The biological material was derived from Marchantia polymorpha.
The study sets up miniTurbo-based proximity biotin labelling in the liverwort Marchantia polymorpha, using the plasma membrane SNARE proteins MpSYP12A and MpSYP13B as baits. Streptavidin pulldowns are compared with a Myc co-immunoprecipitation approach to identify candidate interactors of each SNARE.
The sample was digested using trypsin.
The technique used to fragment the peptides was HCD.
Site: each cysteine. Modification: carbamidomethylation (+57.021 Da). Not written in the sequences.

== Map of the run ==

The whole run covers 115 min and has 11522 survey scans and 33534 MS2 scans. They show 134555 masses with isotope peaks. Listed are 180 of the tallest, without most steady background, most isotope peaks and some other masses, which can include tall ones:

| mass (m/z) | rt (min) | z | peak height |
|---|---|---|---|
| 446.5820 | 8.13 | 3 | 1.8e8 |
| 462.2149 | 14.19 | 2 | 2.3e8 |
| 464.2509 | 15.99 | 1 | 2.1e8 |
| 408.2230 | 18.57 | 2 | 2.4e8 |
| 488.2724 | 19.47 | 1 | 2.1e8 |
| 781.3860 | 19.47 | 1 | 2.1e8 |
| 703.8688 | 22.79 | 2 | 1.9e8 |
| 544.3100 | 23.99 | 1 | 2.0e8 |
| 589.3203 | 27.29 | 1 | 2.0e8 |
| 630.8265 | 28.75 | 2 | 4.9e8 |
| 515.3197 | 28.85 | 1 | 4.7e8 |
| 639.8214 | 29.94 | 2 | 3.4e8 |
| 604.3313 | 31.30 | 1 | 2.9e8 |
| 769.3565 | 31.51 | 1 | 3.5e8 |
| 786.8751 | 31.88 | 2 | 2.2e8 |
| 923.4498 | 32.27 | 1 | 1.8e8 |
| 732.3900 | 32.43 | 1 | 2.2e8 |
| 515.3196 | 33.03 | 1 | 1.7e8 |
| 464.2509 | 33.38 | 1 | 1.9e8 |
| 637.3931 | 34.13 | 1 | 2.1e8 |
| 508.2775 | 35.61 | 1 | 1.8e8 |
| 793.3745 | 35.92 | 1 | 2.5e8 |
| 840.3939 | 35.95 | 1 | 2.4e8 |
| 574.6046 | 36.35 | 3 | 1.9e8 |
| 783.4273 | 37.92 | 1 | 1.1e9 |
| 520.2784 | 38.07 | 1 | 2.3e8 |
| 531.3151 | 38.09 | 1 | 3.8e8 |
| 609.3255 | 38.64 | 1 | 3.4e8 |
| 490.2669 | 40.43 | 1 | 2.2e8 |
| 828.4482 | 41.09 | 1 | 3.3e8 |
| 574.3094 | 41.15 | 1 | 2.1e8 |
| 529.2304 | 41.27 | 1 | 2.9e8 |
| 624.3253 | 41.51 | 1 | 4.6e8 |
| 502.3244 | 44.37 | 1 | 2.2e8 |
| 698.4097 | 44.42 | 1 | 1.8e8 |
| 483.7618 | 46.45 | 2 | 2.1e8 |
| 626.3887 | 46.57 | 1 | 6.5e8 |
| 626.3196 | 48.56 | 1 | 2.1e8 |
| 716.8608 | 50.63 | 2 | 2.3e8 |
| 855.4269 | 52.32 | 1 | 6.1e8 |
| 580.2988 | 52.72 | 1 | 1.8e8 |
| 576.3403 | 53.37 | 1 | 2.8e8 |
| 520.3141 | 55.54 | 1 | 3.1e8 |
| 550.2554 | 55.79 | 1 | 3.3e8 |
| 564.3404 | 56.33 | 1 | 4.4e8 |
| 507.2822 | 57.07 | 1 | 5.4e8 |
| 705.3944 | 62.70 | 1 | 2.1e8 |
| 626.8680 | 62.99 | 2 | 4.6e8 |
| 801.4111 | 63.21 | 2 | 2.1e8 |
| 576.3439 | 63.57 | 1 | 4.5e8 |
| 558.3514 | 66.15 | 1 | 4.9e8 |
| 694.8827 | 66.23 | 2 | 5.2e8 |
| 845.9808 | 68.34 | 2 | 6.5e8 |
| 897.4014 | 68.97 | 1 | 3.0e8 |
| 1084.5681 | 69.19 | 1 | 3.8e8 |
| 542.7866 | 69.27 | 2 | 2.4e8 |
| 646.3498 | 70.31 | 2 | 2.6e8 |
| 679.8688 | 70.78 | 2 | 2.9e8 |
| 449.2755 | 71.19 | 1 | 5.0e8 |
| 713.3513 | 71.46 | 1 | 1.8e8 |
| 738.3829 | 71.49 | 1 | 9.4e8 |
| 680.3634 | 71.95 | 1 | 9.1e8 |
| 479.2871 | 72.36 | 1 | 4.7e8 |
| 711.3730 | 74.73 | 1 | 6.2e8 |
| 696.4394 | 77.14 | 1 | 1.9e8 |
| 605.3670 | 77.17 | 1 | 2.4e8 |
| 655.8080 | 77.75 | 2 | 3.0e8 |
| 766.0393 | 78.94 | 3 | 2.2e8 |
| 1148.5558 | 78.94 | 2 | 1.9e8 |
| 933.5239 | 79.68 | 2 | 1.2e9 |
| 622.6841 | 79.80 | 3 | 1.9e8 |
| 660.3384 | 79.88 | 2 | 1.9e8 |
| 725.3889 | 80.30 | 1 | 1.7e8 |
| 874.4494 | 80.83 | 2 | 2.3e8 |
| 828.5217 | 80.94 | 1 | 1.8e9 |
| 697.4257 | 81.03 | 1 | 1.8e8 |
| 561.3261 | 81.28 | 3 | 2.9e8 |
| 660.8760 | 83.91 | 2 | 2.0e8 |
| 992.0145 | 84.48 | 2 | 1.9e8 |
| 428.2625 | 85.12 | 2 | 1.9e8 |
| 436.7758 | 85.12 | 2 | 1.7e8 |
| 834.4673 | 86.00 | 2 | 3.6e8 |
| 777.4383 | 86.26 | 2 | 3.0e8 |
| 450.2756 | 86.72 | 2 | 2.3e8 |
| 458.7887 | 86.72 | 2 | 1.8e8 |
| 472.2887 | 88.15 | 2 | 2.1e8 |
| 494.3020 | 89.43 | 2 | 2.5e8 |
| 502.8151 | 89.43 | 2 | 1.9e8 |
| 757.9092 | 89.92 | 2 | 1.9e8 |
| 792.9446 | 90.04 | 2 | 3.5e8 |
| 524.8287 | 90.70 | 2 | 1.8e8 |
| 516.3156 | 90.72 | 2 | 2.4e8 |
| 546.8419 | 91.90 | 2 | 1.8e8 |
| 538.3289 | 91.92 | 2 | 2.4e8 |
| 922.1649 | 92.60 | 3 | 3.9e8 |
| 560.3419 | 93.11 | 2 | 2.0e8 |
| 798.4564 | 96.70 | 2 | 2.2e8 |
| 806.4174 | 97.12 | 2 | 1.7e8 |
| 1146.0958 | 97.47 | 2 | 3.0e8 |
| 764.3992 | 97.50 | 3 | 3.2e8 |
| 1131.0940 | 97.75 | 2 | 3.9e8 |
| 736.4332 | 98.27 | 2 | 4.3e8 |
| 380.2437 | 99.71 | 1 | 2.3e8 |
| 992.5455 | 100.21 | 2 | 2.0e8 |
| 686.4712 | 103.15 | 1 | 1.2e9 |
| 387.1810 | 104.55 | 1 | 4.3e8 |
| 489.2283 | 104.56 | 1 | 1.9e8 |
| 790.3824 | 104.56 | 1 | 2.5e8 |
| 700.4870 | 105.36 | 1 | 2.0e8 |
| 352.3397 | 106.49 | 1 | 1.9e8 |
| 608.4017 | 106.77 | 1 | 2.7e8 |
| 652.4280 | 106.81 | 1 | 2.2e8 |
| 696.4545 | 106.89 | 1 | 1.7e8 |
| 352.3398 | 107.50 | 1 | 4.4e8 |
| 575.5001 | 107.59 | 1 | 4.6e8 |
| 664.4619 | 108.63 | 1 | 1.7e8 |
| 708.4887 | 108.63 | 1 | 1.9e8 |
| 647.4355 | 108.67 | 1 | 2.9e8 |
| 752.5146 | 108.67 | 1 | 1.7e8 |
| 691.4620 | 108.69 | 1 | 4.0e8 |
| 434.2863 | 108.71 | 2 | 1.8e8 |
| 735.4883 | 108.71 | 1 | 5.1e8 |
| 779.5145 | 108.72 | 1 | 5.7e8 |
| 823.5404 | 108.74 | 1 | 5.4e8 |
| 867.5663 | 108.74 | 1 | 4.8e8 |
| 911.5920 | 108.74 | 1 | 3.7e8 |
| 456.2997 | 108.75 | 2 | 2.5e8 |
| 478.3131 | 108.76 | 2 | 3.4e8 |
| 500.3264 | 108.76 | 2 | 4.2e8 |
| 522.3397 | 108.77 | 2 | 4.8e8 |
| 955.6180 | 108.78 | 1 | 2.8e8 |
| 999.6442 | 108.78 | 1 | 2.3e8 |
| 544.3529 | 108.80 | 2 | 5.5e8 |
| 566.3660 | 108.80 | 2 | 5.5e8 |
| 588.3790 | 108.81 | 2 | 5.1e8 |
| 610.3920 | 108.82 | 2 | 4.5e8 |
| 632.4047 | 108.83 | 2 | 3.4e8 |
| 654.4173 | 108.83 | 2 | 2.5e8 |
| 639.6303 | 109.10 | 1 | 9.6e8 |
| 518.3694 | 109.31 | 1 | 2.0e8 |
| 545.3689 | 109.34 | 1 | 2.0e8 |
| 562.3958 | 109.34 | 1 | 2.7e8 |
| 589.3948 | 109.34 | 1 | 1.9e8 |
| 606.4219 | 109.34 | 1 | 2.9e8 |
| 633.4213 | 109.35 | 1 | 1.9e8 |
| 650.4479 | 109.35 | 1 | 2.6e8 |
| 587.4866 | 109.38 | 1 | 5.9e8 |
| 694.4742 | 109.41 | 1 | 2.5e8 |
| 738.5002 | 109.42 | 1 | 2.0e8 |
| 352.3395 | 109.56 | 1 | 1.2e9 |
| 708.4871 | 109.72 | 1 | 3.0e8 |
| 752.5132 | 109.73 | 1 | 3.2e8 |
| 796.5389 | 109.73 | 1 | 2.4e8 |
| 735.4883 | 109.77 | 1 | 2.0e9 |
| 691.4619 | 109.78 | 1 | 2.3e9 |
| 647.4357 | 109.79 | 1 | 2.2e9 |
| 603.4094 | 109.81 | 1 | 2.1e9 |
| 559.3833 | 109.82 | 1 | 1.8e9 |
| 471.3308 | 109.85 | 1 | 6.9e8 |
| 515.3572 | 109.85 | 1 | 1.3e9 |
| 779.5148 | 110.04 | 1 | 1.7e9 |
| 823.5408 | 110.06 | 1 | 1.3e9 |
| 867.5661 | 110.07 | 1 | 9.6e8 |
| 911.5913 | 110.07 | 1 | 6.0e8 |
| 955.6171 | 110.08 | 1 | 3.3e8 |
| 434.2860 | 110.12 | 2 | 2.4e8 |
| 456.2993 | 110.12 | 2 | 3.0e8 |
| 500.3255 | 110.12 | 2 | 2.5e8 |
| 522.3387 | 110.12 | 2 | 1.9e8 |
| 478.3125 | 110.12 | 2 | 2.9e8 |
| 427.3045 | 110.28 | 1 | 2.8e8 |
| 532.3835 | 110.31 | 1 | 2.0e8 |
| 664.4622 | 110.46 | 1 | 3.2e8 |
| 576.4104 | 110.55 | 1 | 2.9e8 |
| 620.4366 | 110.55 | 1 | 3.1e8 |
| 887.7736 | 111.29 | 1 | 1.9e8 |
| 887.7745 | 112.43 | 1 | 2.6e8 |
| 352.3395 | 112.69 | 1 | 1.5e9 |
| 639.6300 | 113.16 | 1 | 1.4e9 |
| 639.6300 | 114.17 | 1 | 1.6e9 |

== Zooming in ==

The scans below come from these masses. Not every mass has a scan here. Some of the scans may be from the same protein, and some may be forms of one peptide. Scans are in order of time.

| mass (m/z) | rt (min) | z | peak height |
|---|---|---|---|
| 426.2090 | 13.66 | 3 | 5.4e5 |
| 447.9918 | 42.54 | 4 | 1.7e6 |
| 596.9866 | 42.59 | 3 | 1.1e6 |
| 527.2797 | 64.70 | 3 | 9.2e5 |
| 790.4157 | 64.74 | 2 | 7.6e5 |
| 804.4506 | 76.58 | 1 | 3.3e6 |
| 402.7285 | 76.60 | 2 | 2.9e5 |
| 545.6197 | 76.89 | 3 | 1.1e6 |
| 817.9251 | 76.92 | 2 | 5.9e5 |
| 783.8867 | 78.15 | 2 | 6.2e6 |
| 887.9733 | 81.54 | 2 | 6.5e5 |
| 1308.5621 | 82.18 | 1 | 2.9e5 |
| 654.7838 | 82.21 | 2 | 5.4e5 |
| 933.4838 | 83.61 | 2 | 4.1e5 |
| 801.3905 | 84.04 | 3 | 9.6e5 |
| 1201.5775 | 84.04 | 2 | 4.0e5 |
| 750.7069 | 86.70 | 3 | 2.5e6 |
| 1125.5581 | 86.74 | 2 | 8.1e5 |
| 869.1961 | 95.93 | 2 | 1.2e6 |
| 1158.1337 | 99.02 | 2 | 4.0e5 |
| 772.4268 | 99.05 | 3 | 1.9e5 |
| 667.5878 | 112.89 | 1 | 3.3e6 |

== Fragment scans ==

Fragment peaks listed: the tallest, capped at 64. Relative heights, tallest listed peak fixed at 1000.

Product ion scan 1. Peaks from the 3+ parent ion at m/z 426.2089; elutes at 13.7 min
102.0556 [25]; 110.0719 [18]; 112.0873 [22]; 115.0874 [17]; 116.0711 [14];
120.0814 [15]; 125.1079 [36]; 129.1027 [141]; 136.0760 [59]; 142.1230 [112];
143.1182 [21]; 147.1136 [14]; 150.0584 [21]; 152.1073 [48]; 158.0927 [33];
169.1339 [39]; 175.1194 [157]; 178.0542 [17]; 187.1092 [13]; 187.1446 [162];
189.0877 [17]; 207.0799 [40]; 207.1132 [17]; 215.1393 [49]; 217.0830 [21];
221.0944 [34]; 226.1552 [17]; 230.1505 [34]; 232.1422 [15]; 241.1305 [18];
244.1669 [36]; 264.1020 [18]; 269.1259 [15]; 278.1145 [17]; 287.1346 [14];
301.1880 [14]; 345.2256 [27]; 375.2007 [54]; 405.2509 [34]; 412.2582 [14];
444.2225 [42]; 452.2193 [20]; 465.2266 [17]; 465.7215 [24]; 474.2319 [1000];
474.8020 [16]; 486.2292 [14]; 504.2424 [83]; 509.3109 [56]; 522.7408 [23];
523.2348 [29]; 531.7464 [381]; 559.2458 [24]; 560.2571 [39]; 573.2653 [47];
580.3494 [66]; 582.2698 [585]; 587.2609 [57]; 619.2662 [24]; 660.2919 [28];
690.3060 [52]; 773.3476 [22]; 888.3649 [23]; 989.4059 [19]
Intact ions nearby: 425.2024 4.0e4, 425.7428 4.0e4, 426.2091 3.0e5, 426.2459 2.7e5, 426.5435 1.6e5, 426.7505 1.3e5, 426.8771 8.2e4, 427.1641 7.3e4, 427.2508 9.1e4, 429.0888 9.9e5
Assignments:
474.2319  y8++
582.2698  y10++
531.7464  y9++
187.1446  a2
175.1194  y1
504.2424  y4
375.2007  y3
690.3060  y6
215.1393  b2
573.2653  y10-H2O++
444.2225  DTRA internal
158.0927  y1-NH3
523.2348  y9-NH3++
102.0556  imm. E
465.7215  y8-NH3++
619.2662  y5
522.7408  y9-H2O++
112.0873  imm. R-NH3
217.0830  TD internal
465.2266  y8-H2O++
189.0877  TD-CO internal
486.2292  y4-H2O
287.1346  y2-NH3
Shortlist:
#1 LTDTRADEAER, 99%
From: Tr-type G domain-containing protein (AXG93_1040s1360, A0A176VGF7)

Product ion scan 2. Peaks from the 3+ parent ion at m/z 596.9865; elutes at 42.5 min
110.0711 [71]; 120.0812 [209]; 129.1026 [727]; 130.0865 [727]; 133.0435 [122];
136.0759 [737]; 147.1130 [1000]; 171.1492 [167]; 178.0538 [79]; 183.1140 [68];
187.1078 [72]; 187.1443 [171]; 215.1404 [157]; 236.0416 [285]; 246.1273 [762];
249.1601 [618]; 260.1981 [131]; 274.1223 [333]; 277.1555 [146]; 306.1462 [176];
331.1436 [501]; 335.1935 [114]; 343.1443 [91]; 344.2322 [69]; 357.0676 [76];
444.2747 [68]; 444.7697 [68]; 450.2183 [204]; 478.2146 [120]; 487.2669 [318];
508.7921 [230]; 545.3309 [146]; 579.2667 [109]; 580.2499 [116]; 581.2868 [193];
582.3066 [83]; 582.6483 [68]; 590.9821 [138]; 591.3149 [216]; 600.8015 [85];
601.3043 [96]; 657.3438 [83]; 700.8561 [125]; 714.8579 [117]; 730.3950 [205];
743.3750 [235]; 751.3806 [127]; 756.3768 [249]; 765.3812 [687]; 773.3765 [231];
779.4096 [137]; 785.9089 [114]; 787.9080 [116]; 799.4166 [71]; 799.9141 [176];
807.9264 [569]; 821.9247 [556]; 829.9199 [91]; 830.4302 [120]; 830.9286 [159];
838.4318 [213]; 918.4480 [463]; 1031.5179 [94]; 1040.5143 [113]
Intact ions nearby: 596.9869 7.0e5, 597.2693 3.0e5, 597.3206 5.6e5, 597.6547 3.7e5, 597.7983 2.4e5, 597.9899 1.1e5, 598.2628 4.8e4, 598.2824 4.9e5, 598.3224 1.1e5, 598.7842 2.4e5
Relative to scan 1, this peptide measures about 512.33 Da heavier. Recurring here: scan 1's b2. Shifted by that mass, divided by the ion's charge: that scan's y8++ to 730.3950 (y13++ here), y9++ to 787.9080 (y14++ here), y10++ to 838.4318 (y15++ here).
Assignments:
147.1130  y1
129.1026  y1-H2O
130.0865  y1-NH3
765.3812  b14++
821.9247  b15++
487.2669  y13+++
756.3768  b14-H2O++
773.3765  b7
508.7921  y9++
591.3149  precursor-NH3+++
838.4318  y15++
730.3950  y13++
187.1443  a2
215.1404  b2
590.9821  precursor-H2O+++
779.4096  y14-NH3++
260.1981  y2
714.8579  b13++
787.9080  y14++
829.9199  y15-NH3++
344.2322  y6++
444.2747  y8++
Shortlist:
#1 LTDTRADEAERGITIK, 99%
From: Tr-type G domain-containing protein (AXG93_1040s1360, A0A176VGF7)

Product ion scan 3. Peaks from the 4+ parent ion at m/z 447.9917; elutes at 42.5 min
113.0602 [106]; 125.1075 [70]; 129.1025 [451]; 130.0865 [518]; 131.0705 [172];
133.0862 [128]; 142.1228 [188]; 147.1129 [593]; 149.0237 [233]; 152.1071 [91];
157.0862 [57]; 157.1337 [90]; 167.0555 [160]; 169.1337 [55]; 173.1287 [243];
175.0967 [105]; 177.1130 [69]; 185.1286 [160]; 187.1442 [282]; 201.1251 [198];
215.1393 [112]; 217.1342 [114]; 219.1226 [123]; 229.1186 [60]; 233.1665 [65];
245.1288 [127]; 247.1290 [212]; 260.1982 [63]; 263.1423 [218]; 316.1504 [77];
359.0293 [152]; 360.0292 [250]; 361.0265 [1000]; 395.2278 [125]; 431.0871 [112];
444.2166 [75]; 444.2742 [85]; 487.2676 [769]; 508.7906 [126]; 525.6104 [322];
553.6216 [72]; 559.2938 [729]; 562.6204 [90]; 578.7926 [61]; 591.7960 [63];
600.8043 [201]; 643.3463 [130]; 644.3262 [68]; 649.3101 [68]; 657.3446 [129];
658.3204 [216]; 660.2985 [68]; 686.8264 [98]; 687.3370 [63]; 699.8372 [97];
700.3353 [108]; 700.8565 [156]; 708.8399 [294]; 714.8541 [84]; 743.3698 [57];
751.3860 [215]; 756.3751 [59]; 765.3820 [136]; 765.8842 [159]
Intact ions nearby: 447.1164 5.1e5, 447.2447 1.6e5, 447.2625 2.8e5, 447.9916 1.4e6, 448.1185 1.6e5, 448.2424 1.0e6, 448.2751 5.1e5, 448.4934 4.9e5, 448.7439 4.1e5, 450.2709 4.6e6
The same neutral mass as scan 2, at another charge and at about the same time. Recurring here: scan 2's b2, b13++, b14++, y1, y2, y8++, y9++ and y13+++.
Assignments:
487.2676  y13+++
559.2938  y15+++
147.1129  y1
130.0865  y1-NH3
129.1025  y1-H2O
525.6104  y14+++
187.1442  a2
658.3204  b12++
765.8842  b14++ M+1
765.3820  b14++
508.7906  y9++
215.1393  b2
444.2742  y8++
714.8541  b13++
649.3101  b12-H2O++
260.1982  y2
756.3751  b14-H2O++
Shortlist:
#1 LTDTRADEAERGITIK, 99%
From: Tr-type G domain-containing protein (AXG93_1040s1360, A0A176VGF7)

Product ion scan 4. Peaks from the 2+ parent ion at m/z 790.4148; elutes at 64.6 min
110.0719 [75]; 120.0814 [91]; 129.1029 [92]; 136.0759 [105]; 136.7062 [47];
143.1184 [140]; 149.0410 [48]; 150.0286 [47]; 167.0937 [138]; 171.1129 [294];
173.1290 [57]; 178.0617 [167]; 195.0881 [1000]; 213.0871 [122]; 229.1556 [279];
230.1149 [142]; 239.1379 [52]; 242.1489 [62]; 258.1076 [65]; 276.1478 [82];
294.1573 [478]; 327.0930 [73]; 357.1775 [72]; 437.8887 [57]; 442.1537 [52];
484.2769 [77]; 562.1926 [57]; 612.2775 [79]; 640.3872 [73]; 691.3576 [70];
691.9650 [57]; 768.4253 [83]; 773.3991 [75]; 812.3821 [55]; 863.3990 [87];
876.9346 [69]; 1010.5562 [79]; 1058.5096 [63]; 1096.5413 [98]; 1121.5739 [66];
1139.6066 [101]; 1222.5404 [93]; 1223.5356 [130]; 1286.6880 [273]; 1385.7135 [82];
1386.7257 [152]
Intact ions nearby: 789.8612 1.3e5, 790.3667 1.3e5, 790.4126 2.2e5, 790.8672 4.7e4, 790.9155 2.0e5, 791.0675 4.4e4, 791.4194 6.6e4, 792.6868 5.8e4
Assignments:
195.0881  b2
294.1573  b3
229.1556  y2
1286.6880  y11
167.0937  a2
1139.6066  y10
1096.5413  b9
120.0814  imm. F
768.4253  y7
276.1478  b3-H2O
1010.5562  y9
484.2769  y5
110.0719  imm. H
640.3872  y6
1121.5739  y10-H2O
242.1489  IQ internal
812.3821  b7
Shortlist:
#1 GHVFEEIQRPGTPL, 99%
From: Tr-type G domain-containing protein (AXG93_1040s1360, A0A176VGF7)

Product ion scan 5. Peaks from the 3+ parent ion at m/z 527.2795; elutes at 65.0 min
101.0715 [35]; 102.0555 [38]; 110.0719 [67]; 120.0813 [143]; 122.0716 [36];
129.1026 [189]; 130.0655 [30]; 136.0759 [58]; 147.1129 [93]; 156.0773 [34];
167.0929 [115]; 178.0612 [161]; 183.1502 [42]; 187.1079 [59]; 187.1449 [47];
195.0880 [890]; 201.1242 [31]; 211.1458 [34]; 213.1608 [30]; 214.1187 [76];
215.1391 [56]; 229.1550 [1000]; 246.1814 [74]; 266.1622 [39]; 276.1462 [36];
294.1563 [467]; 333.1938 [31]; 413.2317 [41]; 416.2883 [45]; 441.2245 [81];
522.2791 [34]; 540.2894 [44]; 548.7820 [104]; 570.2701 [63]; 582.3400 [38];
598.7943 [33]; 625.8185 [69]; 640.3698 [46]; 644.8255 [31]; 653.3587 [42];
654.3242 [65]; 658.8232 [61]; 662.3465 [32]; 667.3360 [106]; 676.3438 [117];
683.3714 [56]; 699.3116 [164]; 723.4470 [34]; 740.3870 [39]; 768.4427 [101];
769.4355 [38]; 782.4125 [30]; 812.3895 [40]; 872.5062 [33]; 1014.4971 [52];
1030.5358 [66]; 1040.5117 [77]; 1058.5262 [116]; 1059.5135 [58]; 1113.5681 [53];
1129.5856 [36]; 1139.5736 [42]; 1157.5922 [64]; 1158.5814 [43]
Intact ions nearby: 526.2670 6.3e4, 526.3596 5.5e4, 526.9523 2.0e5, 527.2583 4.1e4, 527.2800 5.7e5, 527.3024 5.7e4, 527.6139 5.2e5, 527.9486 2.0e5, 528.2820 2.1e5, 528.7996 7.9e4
Same neutral mass as scan 4, at another charge and at about the same time. Shared peaks include that scan's b2, b3, b7, y2 and y7.
Assignments:
229.1550  y2
195.0880  b2
294.1563  b3
699.3116  b6
120.0813  imm. F
676.3438  b12++
167.0929  a2
667.3360  b12-H2O++
548.7820  b9++
768.4427  y7
441.2245  b4
625.8185  b11++
110.0719  imm. H
570.2701  b5
413.2317  a4
812.3895  b7
266.1622  a3
102.0555  imm. E
276.1462  b3-H2O
101.0715  imm. Q
211.1458  y2-H2O
Shortlist:
#1 GHVFEEIQRPGTPL, 99%
From: Tr-type G domain-containing protein (AXG93_1040s1360, A0A176VGF7)

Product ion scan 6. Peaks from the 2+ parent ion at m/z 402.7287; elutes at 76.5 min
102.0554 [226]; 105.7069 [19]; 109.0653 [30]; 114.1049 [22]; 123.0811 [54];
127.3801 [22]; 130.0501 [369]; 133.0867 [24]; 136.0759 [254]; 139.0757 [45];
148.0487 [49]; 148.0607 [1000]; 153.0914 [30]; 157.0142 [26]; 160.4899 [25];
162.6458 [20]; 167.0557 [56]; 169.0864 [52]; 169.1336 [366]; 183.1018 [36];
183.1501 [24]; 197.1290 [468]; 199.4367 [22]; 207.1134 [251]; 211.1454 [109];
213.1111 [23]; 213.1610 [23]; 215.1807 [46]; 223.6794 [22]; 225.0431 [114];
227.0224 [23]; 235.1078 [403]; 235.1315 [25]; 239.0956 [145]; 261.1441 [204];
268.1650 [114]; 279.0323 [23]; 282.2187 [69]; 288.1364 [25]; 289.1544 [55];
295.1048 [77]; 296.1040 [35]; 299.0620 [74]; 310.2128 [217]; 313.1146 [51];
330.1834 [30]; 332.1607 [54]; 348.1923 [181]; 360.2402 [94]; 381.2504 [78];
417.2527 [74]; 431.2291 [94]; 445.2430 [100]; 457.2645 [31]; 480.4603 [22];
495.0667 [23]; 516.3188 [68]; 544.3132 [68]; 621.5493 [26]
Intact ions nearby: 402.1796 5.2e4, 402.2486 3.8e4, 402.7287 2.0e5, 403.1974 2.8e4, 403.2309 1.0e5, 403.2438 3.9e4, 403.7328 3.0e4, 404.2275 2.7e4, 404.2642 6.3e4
Assignments:
148.0607  y1
197.1290  PV internal
235.1078  b2
130.0501  y1-H2O
169.1336  PV-CO internal
136.0759  imm. Y
207.1134  a2
102.0554  imm. E
310.2128  LPV internal
261.1441  y2
348.1923  b3
211.1454  LP internal
445.2430  b4
417.2527  a4
516.3188  a5
544.3132  b5
457.2645  y4
330.1834  b3-H2O
183.1501  LP-CO internal
213.1610  VI internal
Shortlist:
#1 AYLPVIE, 95%
From: Tr-type G domain-containing protein (AXG93_1040s1360, A0A176VGF7)

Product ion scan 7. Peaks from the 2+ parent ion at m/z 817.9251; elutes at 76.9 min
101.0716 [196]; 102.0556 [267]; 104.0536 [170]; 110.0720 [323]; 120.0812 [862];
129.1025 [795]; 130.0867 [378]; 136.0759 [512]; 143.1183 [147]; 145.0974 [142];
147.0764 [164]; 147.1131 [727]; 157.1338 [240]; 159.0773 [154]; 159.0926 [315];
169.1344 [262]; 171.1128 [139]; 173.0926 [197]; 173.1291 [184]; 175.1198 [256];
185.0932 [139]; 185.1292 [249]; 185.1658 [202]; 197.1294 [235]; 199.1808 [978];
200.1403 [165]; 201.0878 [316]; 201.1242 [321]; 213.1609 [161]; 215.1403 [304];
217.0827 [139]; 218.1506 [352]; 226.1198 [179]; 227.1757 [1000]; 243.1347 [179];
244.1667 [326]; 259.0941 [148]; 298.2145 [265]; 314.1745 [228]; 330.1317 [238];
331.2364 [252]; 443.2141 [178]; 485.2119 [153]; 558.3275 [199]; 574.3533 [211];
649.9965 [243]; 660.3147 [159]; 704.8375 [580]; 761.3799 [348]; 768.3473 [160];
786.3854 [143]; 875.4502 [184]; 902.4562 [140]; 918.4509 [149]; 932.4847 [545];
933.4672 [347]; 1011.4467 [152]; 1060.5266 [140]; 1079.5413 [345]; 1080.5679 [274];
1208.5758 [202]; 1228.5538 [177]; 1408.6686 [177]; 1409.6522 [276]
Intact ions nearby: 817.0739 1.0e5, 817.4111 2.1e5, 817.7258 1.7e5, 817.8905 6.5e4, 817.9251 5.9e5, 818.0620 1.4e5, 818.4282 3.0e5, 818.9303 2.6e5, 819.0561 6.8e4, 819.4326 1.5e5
Assignments:
227.1757  b2
199.1808  a2
120.0812  imm. F
129.1025  y1-H2O
147.1131  y1
704.8375  y12++
932.4847  y8
130.0867  y1-NH3
218.1506  y2
761.3799  y13++
1079.5413  y9
201.1242  y2-NH3
201.0878  AE internal
159.0926  imm. W
102.0556  imm. E
298.2145  b3
331.2364  y3
185.1292  LA internal
157.1338  LA-CO internal
574.3533  y5
1208.5758  y10
173.0926  AE-CO internal
875.4502  y7
443.2141  LAEE internal
1408.6686  y12
200.1403  y2-H2O
660.3147  y11-H2O++
Shortlist:
#1 ILAEEFGWDKDLAK, 99%
From: Tr-type G domain-containing protein (AXG93_1040s1360, A0A176VGF7)

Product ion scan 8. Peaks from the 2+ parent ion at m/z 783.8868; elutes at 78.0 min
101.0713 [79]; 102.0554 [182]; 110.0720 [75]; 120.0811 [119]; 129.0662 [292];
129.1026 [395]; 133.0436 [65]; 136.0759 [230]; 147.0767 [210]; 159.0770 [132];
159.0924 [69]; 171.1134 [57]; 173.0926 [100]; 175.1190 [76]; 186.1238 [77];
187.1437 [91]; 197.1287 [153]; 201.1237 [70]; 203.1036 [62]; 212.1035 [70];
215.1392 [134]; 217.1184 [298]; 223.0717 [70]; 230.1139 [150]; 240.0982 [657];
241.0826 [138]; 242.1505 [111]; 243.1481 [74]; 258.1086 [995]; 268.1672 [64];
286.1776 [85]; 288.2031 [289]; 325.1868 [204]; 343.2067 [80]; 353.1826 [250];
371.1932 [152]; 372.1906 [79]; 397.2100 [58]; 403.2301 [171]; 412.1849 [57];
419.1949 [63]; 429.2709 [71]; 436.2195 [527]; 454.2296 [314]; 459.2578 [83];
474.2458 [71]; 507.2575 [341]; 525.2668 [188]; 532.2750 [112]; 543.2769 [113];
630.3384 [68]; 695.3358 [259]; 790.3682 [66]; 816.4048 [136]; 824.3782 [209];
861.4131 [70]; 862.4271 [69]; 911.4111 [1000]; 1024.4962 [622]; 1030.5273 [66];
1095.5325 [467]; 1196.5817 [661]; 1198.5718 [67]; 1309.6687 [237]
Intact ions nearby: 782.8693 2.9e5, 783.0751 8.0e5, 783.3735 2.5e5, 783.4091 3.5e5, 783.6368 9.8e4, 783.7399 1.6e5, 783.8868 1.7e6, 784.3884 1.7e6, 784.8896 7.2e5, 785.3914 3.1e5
Assignments:
911.4111  y7
258.1086  b2
1196.5817  y10
240.0982  b2-H2O
1024.4962  y8
1095.5325  y9
454.2296  b4-H2O
288.2031  y2
695.3358  y5
353.1826  b3-H2O
1309.6687  y11
136.0759  imm. Y
824.3782  y6
525.2668  b5-H2O
102.0554  a1
403.2301  y3
197.1287  IT-H2O internal
371.1932  b3
230.1139  a2
241.0826  b2-NH3
215.1392  IT internal
543.2769  b5
532.2750  y4
242.1505  QI internal
173.0926  TA internal
187.1437  IT-CO internal
286.1776  ITA internal
101.0713  imm. Q
201.1237  LS internal
268.1672  ITA-H2O internal
Shortlist:
#1 EQITALSEYEDRL, 99%
From: Tr-type G domain-containing protein (AXG93_1040s1360, A0A176VGF7)

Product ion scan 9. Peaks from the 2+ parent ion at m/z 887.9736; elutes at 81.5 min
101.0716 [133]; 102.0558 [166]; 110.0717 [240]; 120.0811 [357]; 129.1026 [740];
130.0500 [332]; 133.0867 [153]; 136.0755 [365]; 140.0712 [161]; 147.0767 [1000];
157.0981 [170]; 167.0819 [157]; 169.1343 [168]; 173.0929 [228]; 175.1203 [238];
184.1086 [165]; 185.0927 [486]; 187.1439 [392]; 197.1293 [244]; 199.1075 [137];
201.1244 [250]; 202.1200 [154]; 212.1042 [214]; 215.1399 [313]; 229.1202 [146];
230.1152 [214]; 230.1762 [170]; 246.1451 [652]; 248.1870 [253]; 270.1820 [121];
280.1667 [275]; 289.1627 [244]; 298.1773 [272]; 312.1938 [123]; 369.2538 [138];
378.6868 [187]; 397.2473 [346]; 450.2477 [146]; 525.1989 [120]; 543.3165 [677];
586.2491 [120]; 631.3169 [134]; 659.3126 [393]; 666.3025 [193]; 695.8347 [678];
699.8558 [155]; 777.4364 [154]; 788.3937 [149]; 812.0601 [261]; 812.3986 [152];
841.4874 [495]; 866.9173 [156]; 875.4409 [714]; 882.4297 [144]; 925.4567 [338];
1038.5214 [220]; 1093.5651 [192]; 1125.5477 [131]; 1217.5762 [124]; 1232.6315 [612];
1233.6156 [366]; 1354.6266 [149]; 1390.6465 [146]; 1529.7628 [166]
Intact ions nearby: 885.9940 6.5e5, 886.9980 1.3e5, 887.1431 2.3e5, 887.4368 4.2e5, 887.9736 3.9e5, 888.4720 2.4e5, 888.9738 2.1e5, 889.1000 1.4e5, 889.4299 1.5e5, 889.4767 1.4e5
Assignments: none
Shortlist: none found

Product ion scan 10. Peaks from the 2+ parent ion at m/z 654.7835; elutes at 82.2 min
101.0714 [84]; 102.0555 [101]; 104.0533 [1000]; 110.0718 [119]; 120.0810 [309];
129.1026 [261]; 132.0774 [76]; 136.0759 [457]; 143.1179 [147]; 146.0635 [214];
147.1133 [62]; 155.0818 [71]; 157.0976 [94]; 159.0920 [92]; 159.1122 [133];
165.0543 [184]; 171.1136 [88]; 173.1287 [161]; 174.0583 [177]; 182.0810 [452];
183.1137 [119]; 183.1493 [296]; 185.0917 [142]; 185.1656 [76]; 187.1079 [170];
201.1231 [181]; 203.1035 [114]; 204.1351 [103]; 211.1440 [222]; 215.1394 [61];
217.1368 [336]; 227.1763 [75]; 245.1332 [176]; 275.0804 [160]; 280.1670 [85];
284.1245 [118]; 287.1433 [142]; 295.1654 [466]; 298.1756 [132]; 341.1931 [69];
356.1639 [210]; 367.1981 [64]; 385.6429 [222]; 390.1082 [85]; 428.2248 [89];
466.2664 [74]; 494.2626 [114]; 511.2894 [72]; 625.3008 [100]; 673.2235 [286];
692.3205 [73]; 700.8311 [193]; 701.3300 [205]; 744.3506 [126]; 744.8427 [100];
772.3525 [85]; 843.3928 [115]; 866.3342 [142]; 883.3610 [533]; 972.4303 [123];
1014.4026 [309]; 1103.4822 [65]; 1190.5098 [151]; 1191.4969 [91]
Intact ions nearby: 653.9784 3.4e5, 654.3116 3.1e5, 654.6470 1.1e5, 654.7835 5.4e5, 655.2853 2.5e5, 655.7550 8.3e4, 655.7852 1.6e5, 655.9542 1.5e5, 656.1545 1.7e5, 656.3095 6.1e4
Assignments:
104.0533  imm. M
883.3610  b8
295.1654  y2
136.0759  imm. Y
182.0810  y1
1014.4026  b9
673.2235  b6
275.0804  b2
866.3342  b8-NH3
284.1245  PEG internal
494.2626  PEGPL internal
102.0555  imm. E
625.3008  PEGPLM internal
390.1082  b3
Shortlist:
#1 NCDPEGPLMLY, 99%
From: Tr-type G domain-containing protein (AXG93_1040s1360, A0A176VGF7)

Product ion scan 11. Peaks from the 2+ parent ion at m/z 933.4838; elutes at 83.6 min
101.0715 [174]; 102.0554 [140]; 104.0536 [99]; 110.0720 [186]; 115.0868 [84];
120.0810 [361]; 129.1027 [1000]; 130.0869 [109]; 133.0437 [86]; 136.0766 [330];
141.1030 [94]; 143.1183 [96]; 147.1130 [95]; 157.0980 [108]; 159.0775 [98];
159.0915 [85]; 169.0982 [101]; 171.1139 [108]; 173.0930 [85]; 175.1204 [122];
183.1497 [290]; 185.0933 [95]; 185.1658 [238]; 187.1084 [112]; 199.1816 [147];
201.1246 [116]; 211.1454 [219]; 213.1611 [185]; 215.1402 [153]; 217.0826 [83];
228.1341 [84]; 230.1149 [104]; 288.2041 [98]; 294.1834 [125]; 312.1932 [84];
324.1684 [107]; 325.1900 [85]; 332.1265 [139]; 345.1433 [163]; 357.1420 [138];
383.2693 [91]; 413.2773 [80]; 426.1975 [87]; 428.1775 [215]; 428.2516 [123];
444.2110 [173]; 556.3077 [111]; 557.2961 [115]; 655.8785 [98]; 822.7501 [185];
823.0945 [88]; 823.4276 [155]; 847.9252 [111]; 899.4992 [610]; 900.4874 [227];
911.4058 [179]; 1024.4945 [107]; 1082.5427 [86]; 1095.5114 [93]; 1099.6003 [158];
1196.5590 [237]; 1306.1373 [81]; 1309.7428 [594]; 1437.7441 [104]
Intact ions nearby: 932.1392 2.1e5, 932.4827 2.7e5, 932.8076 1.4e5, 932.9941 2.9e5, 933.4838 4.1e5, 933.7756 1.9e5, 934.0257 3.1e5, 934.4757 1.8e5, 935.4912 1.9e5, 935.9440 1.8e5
Assignments:
136.0766  imm. Y
1196.5590  y10
911.4058  y7
101.0715  imm. Q
102.0554  imm. E
428.2516  b4
556.3077  b5
847.9252  y14++
171.1139  b2
1024.4945  y8
1437.7441  y12
288.2041  y2
143.1183  a2
1095.5114  y9
Shortlist:
#1 GLKEQITALSEYEDRL at M+1, 90%
From: Tr-type G domain-containing protein (AXG93_1040s1360, A0A176VGF7)

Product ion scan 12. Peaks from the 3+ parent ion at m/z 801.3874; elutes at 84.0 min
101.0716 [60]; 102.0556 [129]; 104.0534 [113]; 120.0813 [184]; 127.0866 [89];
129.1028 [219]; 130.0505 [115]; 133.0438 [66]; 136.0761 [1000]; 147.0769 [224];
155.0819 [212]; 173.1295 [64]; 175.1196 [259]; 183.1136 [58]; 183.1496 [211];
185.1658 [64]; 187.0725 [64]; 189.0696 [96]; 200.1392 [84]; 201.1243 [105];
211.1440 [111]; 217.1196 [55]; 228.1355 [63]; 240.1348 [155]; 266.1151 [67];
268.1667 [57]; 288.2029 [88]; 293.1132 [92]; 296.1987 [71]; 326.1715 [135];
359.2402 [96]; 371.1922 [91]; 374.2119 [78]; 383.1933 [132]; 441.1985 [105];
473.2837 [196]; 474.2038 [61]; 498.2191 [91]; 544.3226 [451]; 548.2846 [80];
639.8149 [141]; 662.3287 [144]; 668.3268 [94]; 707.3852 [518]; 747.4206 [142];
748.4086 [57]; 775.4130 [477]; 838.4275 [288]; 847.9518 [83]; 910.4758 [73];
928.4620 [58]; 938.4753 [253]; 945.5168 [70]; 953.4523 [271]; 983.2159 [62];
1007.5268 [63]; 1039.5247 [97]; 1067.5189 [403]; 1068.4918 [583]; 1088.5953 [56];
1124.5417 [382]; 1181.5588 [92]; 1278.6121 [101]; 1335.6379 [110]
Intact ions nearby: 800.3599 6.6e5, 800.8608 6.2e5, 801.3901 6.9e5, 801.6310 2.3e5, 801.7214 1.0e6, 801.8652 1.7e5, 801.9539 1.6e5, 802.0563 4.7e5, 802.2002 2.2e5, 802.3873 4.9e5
Assignments:
136.0761  imm. Y
1068.4918  y9
707.3852  y6
775.4130  b6
544.3226  y5
1067.5189  b8
1124.5417  b9
838.4275  y7
953.4523  y8
175.1196  y1
938.4753  b7
155.0819  GP internal
183.1496  PL-CO internal
473.2837  y4
662.3287  b5
747.4206  a6
639.8149  y11++
326.1715  PLD internal
383.1933  GPLD internal
102.0556  imm. E
104.0534  imm. M
211.1440  PL internal
1335.6379  y12
441.1985  PLDD internal
1278.6121  y11
1039.5247  a8
359.2402  y3
668.3268  y12++
1181.5588  y10
293.1132  YE internal
127.0866  GP-CO internal
288.2029  y2
200.1392  NL-CO internal
548.2846  b4
910.4758  a7
187.0725  EG internal
228.1355  NL internal
268.1667  GPL internal
Shortlist:
#1 YRVENLYEGPLDDMYANAIR, 99%
From: Tr-type G domain-containing protein (AXG93_1040s1360, A0A176VGF7)

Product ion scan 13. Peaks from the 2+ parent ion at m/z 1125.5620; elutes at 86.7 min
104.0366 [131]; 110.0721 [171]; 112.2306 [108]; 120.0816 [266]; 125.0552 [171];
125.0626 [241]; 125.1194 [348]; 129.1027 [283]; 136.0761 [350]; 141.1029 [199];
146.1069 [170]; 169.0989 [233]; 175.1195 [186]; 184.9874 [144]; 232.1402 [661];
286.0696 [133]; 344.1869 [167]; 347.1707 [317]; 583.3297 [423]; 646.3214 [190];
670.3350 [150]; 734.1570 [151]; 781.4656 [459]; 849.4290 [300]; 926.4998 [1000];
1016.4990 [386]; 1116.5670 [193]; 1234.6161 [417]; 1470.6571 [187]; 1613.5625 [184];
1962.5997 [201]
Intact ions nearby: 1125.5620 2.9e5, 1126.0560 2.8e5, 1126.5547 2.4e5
Assignments:
232.1402  y2
1234.6161  b10
1016.4990  y10
136.0761  imm. Y
347.1707  y3
849.4290  y16++
120.0816  imm. F
1116.5670  precursor-H2O++
646.3214  y6
175.1195  y1
Shortlist:
#1 LYFEARPLEDGLAEAIDDGR, 90%
From: Tr-type G domain-containing protein (AXG93_1040s1360, A0A176VGF7)

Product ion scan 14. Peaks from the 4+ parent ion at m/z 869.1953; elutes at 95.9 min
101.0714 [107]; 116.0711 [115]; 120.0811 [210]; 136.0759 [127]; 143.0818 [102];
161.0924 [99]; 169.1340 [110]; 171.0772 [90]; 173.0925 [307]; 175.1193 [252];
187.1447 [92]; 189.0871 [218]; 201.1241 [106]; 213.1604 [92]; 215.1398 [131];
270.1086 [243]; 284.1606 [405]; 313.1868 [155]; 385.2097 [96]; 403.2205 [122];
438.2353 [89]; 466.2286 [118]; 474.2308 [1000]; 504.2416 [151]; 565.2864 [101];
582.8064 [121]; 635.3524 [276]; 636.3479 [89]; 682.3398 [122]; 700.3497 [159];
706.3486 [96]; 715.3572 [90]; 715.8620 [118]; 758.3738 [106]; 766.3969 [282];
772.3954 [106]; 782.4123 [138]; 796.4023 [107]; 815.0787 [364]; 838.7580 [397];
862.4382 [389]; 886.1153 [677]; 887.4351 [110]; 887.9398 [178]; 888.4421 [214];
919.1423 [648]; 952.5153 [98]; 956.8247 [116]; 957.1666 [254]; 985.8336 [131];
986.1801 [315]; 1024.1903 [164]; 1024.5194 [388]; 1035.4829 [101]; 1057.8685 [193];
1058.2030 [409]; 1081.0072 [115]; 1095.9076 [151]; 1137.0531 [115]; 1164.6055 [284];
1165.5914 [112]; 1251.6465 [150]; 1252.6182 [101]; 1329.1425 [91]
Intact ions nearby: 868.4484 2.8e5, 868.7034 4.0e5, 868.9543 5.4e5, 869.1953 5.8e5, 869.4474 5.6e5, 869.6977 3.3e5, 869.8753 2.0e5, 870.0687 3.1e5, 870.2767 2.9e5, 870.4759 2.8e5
Assignments:
474.2308  y8++
886.1153  y26+++
919.1423  y27+++
1058.2030  y31+++ M+1
284.1606  b3-H2O
838.7580  y24+++
862.4382  y25+++
1024.5194  y30+++ M+1
815.0787  y23+++
766.3969  y13++
957.1666  y28+++ M+1
175.1193  y1
189.0871  b2
888.4421  y16++ M+1
1057.8685  y31+++
887.9398  y16++
1024.1903  y30+++
700.3497  b7-H2O
313.1868  IAQ internal
504.2416  y4
215.1398  TL internal
403.2205  b4
956.8247  y28+++
1137.0531  y21++
101.0714  imm. Q
758.3738  y21+++
201.1241  SL internal
143.0818  AA internal
161.0924  a2
385.2097  b4-H2O
187.1447  TL-CO internal
213.1604  LV internal
171.0772  b2-H2O
Shortlist:
#1 STLTDSLVAAAGIIAQADAGDVRLTDTRADEAER at M+1, 90%
From: Tr-type G domain-containing protein (AXG93_1040s1360, A0A176VGF7)

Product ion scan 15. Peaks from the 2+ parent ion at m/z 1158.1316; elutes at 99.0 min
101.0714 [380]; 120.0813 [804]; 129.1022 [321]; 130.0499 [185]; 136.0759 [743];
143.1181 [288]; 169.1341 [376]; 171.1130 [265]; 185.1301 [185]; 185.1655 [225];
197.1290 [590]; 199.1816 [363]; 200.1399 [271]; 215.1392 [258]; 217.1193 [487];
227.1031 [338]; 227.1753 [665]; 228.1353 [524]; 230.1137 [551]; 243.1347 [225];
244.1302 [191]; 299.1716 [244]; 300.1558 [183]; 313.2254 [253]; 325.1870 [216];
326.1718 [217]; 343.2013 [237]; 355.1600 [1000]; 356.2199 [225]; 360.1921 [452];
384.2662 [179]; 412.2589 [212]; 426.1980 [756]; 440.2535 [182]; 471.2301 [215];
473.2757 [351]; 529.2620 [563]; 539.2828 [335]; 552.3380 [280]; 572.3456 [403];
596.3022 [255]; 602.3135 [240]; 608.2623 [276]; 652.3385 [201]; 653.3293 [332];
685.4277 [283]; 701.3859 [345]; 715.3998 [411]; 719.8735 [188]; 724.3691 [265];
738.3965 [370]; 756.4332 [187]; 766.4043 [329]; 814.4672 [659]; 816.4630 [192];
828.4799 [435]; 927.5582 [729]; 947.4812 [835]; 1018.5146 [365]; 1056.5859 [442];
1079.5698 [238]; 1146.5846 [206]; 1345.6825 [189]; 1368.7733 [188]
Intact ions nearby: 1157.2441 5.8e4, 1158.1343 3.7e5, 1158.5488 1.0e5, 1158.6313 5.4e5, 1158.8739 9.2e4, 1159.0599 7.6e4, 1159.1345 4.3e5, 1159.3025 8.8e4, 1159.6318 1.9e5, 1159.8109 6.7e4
Assignments:
355.1600  PEQ internal
947.4812  y9
426.1980  QAPE internal
136.0759  imm. Y
927.5582  b8
227.1753  b2
228.1353  LGG internal
360.1921  PVY internal
1056.5859  b9
828.4799  b7
715.3998  b6
572.3456  PVYLV internal
101.0714  imm. Q
1018.5146  y10
199.1816  a2
473.2757  PVYL internal
701.3859  PVYLVE internal
539.2828  PEQAL internal
552.3380  b5
596.3022  PEQALG internal
299.1716  ALGG internal
356.2199  b3
326.1718  EPV internal
1146.5846  y11
1368.7733  b12
Shortlist:
#1 LLEPVYLVEIQAPEQALGGIY, 99%
From: Tr-type G domain-containing protein (AXG93_1040s1360, A0A176VGF7)

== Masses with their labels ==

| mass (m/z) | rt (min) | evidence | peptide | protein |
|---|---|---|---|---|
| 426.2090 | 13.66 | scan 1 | LTDTRADEAER | Tr-type G domain-containing protein (A0A176VGF7) |
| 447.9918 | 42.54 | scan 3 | LTDTRADEAERGITIK | Tr-type G domain-containing protein (A0A176VGF7) |
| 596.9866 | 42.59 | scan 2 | LTDTRADEAERGITIK | Tr-type G domain-containing protein (A0A176VGF7) |
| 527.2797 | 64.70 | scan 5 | GHVFEEIQRPGTPL | Tr-type G domain-containing protein (A0A176VGF7) |
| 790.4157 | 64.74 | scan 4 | GHVFEEIQRPGTPL | Tr-type G domain-containing protein (A0A176VGF7) |
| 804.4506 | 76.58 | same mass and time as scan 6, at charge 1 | AYLPVIE | Tr-type G domain-containing protein (A0A176VGF7) |
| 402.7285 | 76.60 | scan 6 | AYLPVIE | Tr-type G domain-containing protein (A0A176VGF7) |
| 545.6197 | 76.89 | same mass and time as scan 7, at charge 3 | ILAEEFGWDKDLAK | Tr-type G domain-containing protein (A0A176VGF7) |
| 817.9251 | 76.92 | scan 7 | ILAEEFGWDKDLAK | Tr-type G domain-containing protein (A0A176VGF7) |
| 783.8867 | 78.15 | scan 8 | EQITALSEYEDRL | Tr-type G domain-containing protein (A0A176VGF7) |
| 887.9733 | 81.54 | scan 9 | unassigned | - |
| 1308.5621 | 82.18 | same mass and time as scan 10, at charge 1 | NCDPEGPLMLY | Tr-type G domain-containing protein (A0A176VGF7) |
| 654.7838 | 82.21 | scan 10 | NCDPEGPLMLY | Tr-type G domain-containing protein (A0A176VGF7) |
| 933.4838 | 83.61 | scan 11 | GLKEQITALSEYEDRL at M+1 | Tr-type G domain-containing protein (A0A176VGF7) |
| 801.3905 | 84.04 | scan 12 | YRVENLYEGPLDDMYANAIR | Tr-type G domain-containing protein (A0A176VGF7) |
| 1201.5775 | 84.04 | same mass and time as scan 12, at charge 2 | YRVENLYEGPLDDMYANAIR | Tr-type G domain-containing protein (A0A176VGF7) |
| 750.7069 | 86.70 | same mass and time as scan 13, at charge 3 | LYFEARPLEDGLAEAIDDGR | Tr-type G domain-containing protein (A0A176VGF7) |
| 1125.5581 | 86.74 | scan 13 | LYFEARPLEDGLAEAIDDGR | Tr-type G domain-containing protein (A0A176VGF7) |
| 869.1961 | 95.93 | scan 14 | STLTDSLVAAAGIIAQADAGDVRLTDTRADEAER at M+1 | Tr-type G domain-containing protein (A0A176VGF7) |
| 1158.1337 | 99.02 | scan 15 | LLEPVYLVEIQAPEQALGGIY | Tr-type G domain-containing protein (A0A176VGF7) |
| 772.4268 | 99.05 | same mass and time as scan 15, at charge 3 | LLEPVYLVEIQAPEQALGGIY | Tr-type G domain-containing protein (A0A176VGF7) |
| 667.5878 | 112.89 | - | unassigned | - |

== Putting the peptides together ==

- Scans 1, 2, 3, 4, 5, 6, 7, 8, 10, 11, 12, 13, 14 and 15: 12 peptides of Tr-type G domain-containing protein (AXG93_1040s1360, A0A176VGF7). These scans cover residues 33-71, 349-379, 587-606, 619-632, 725-745, 753-766, 771-777 and 828-843 of its 843 residues.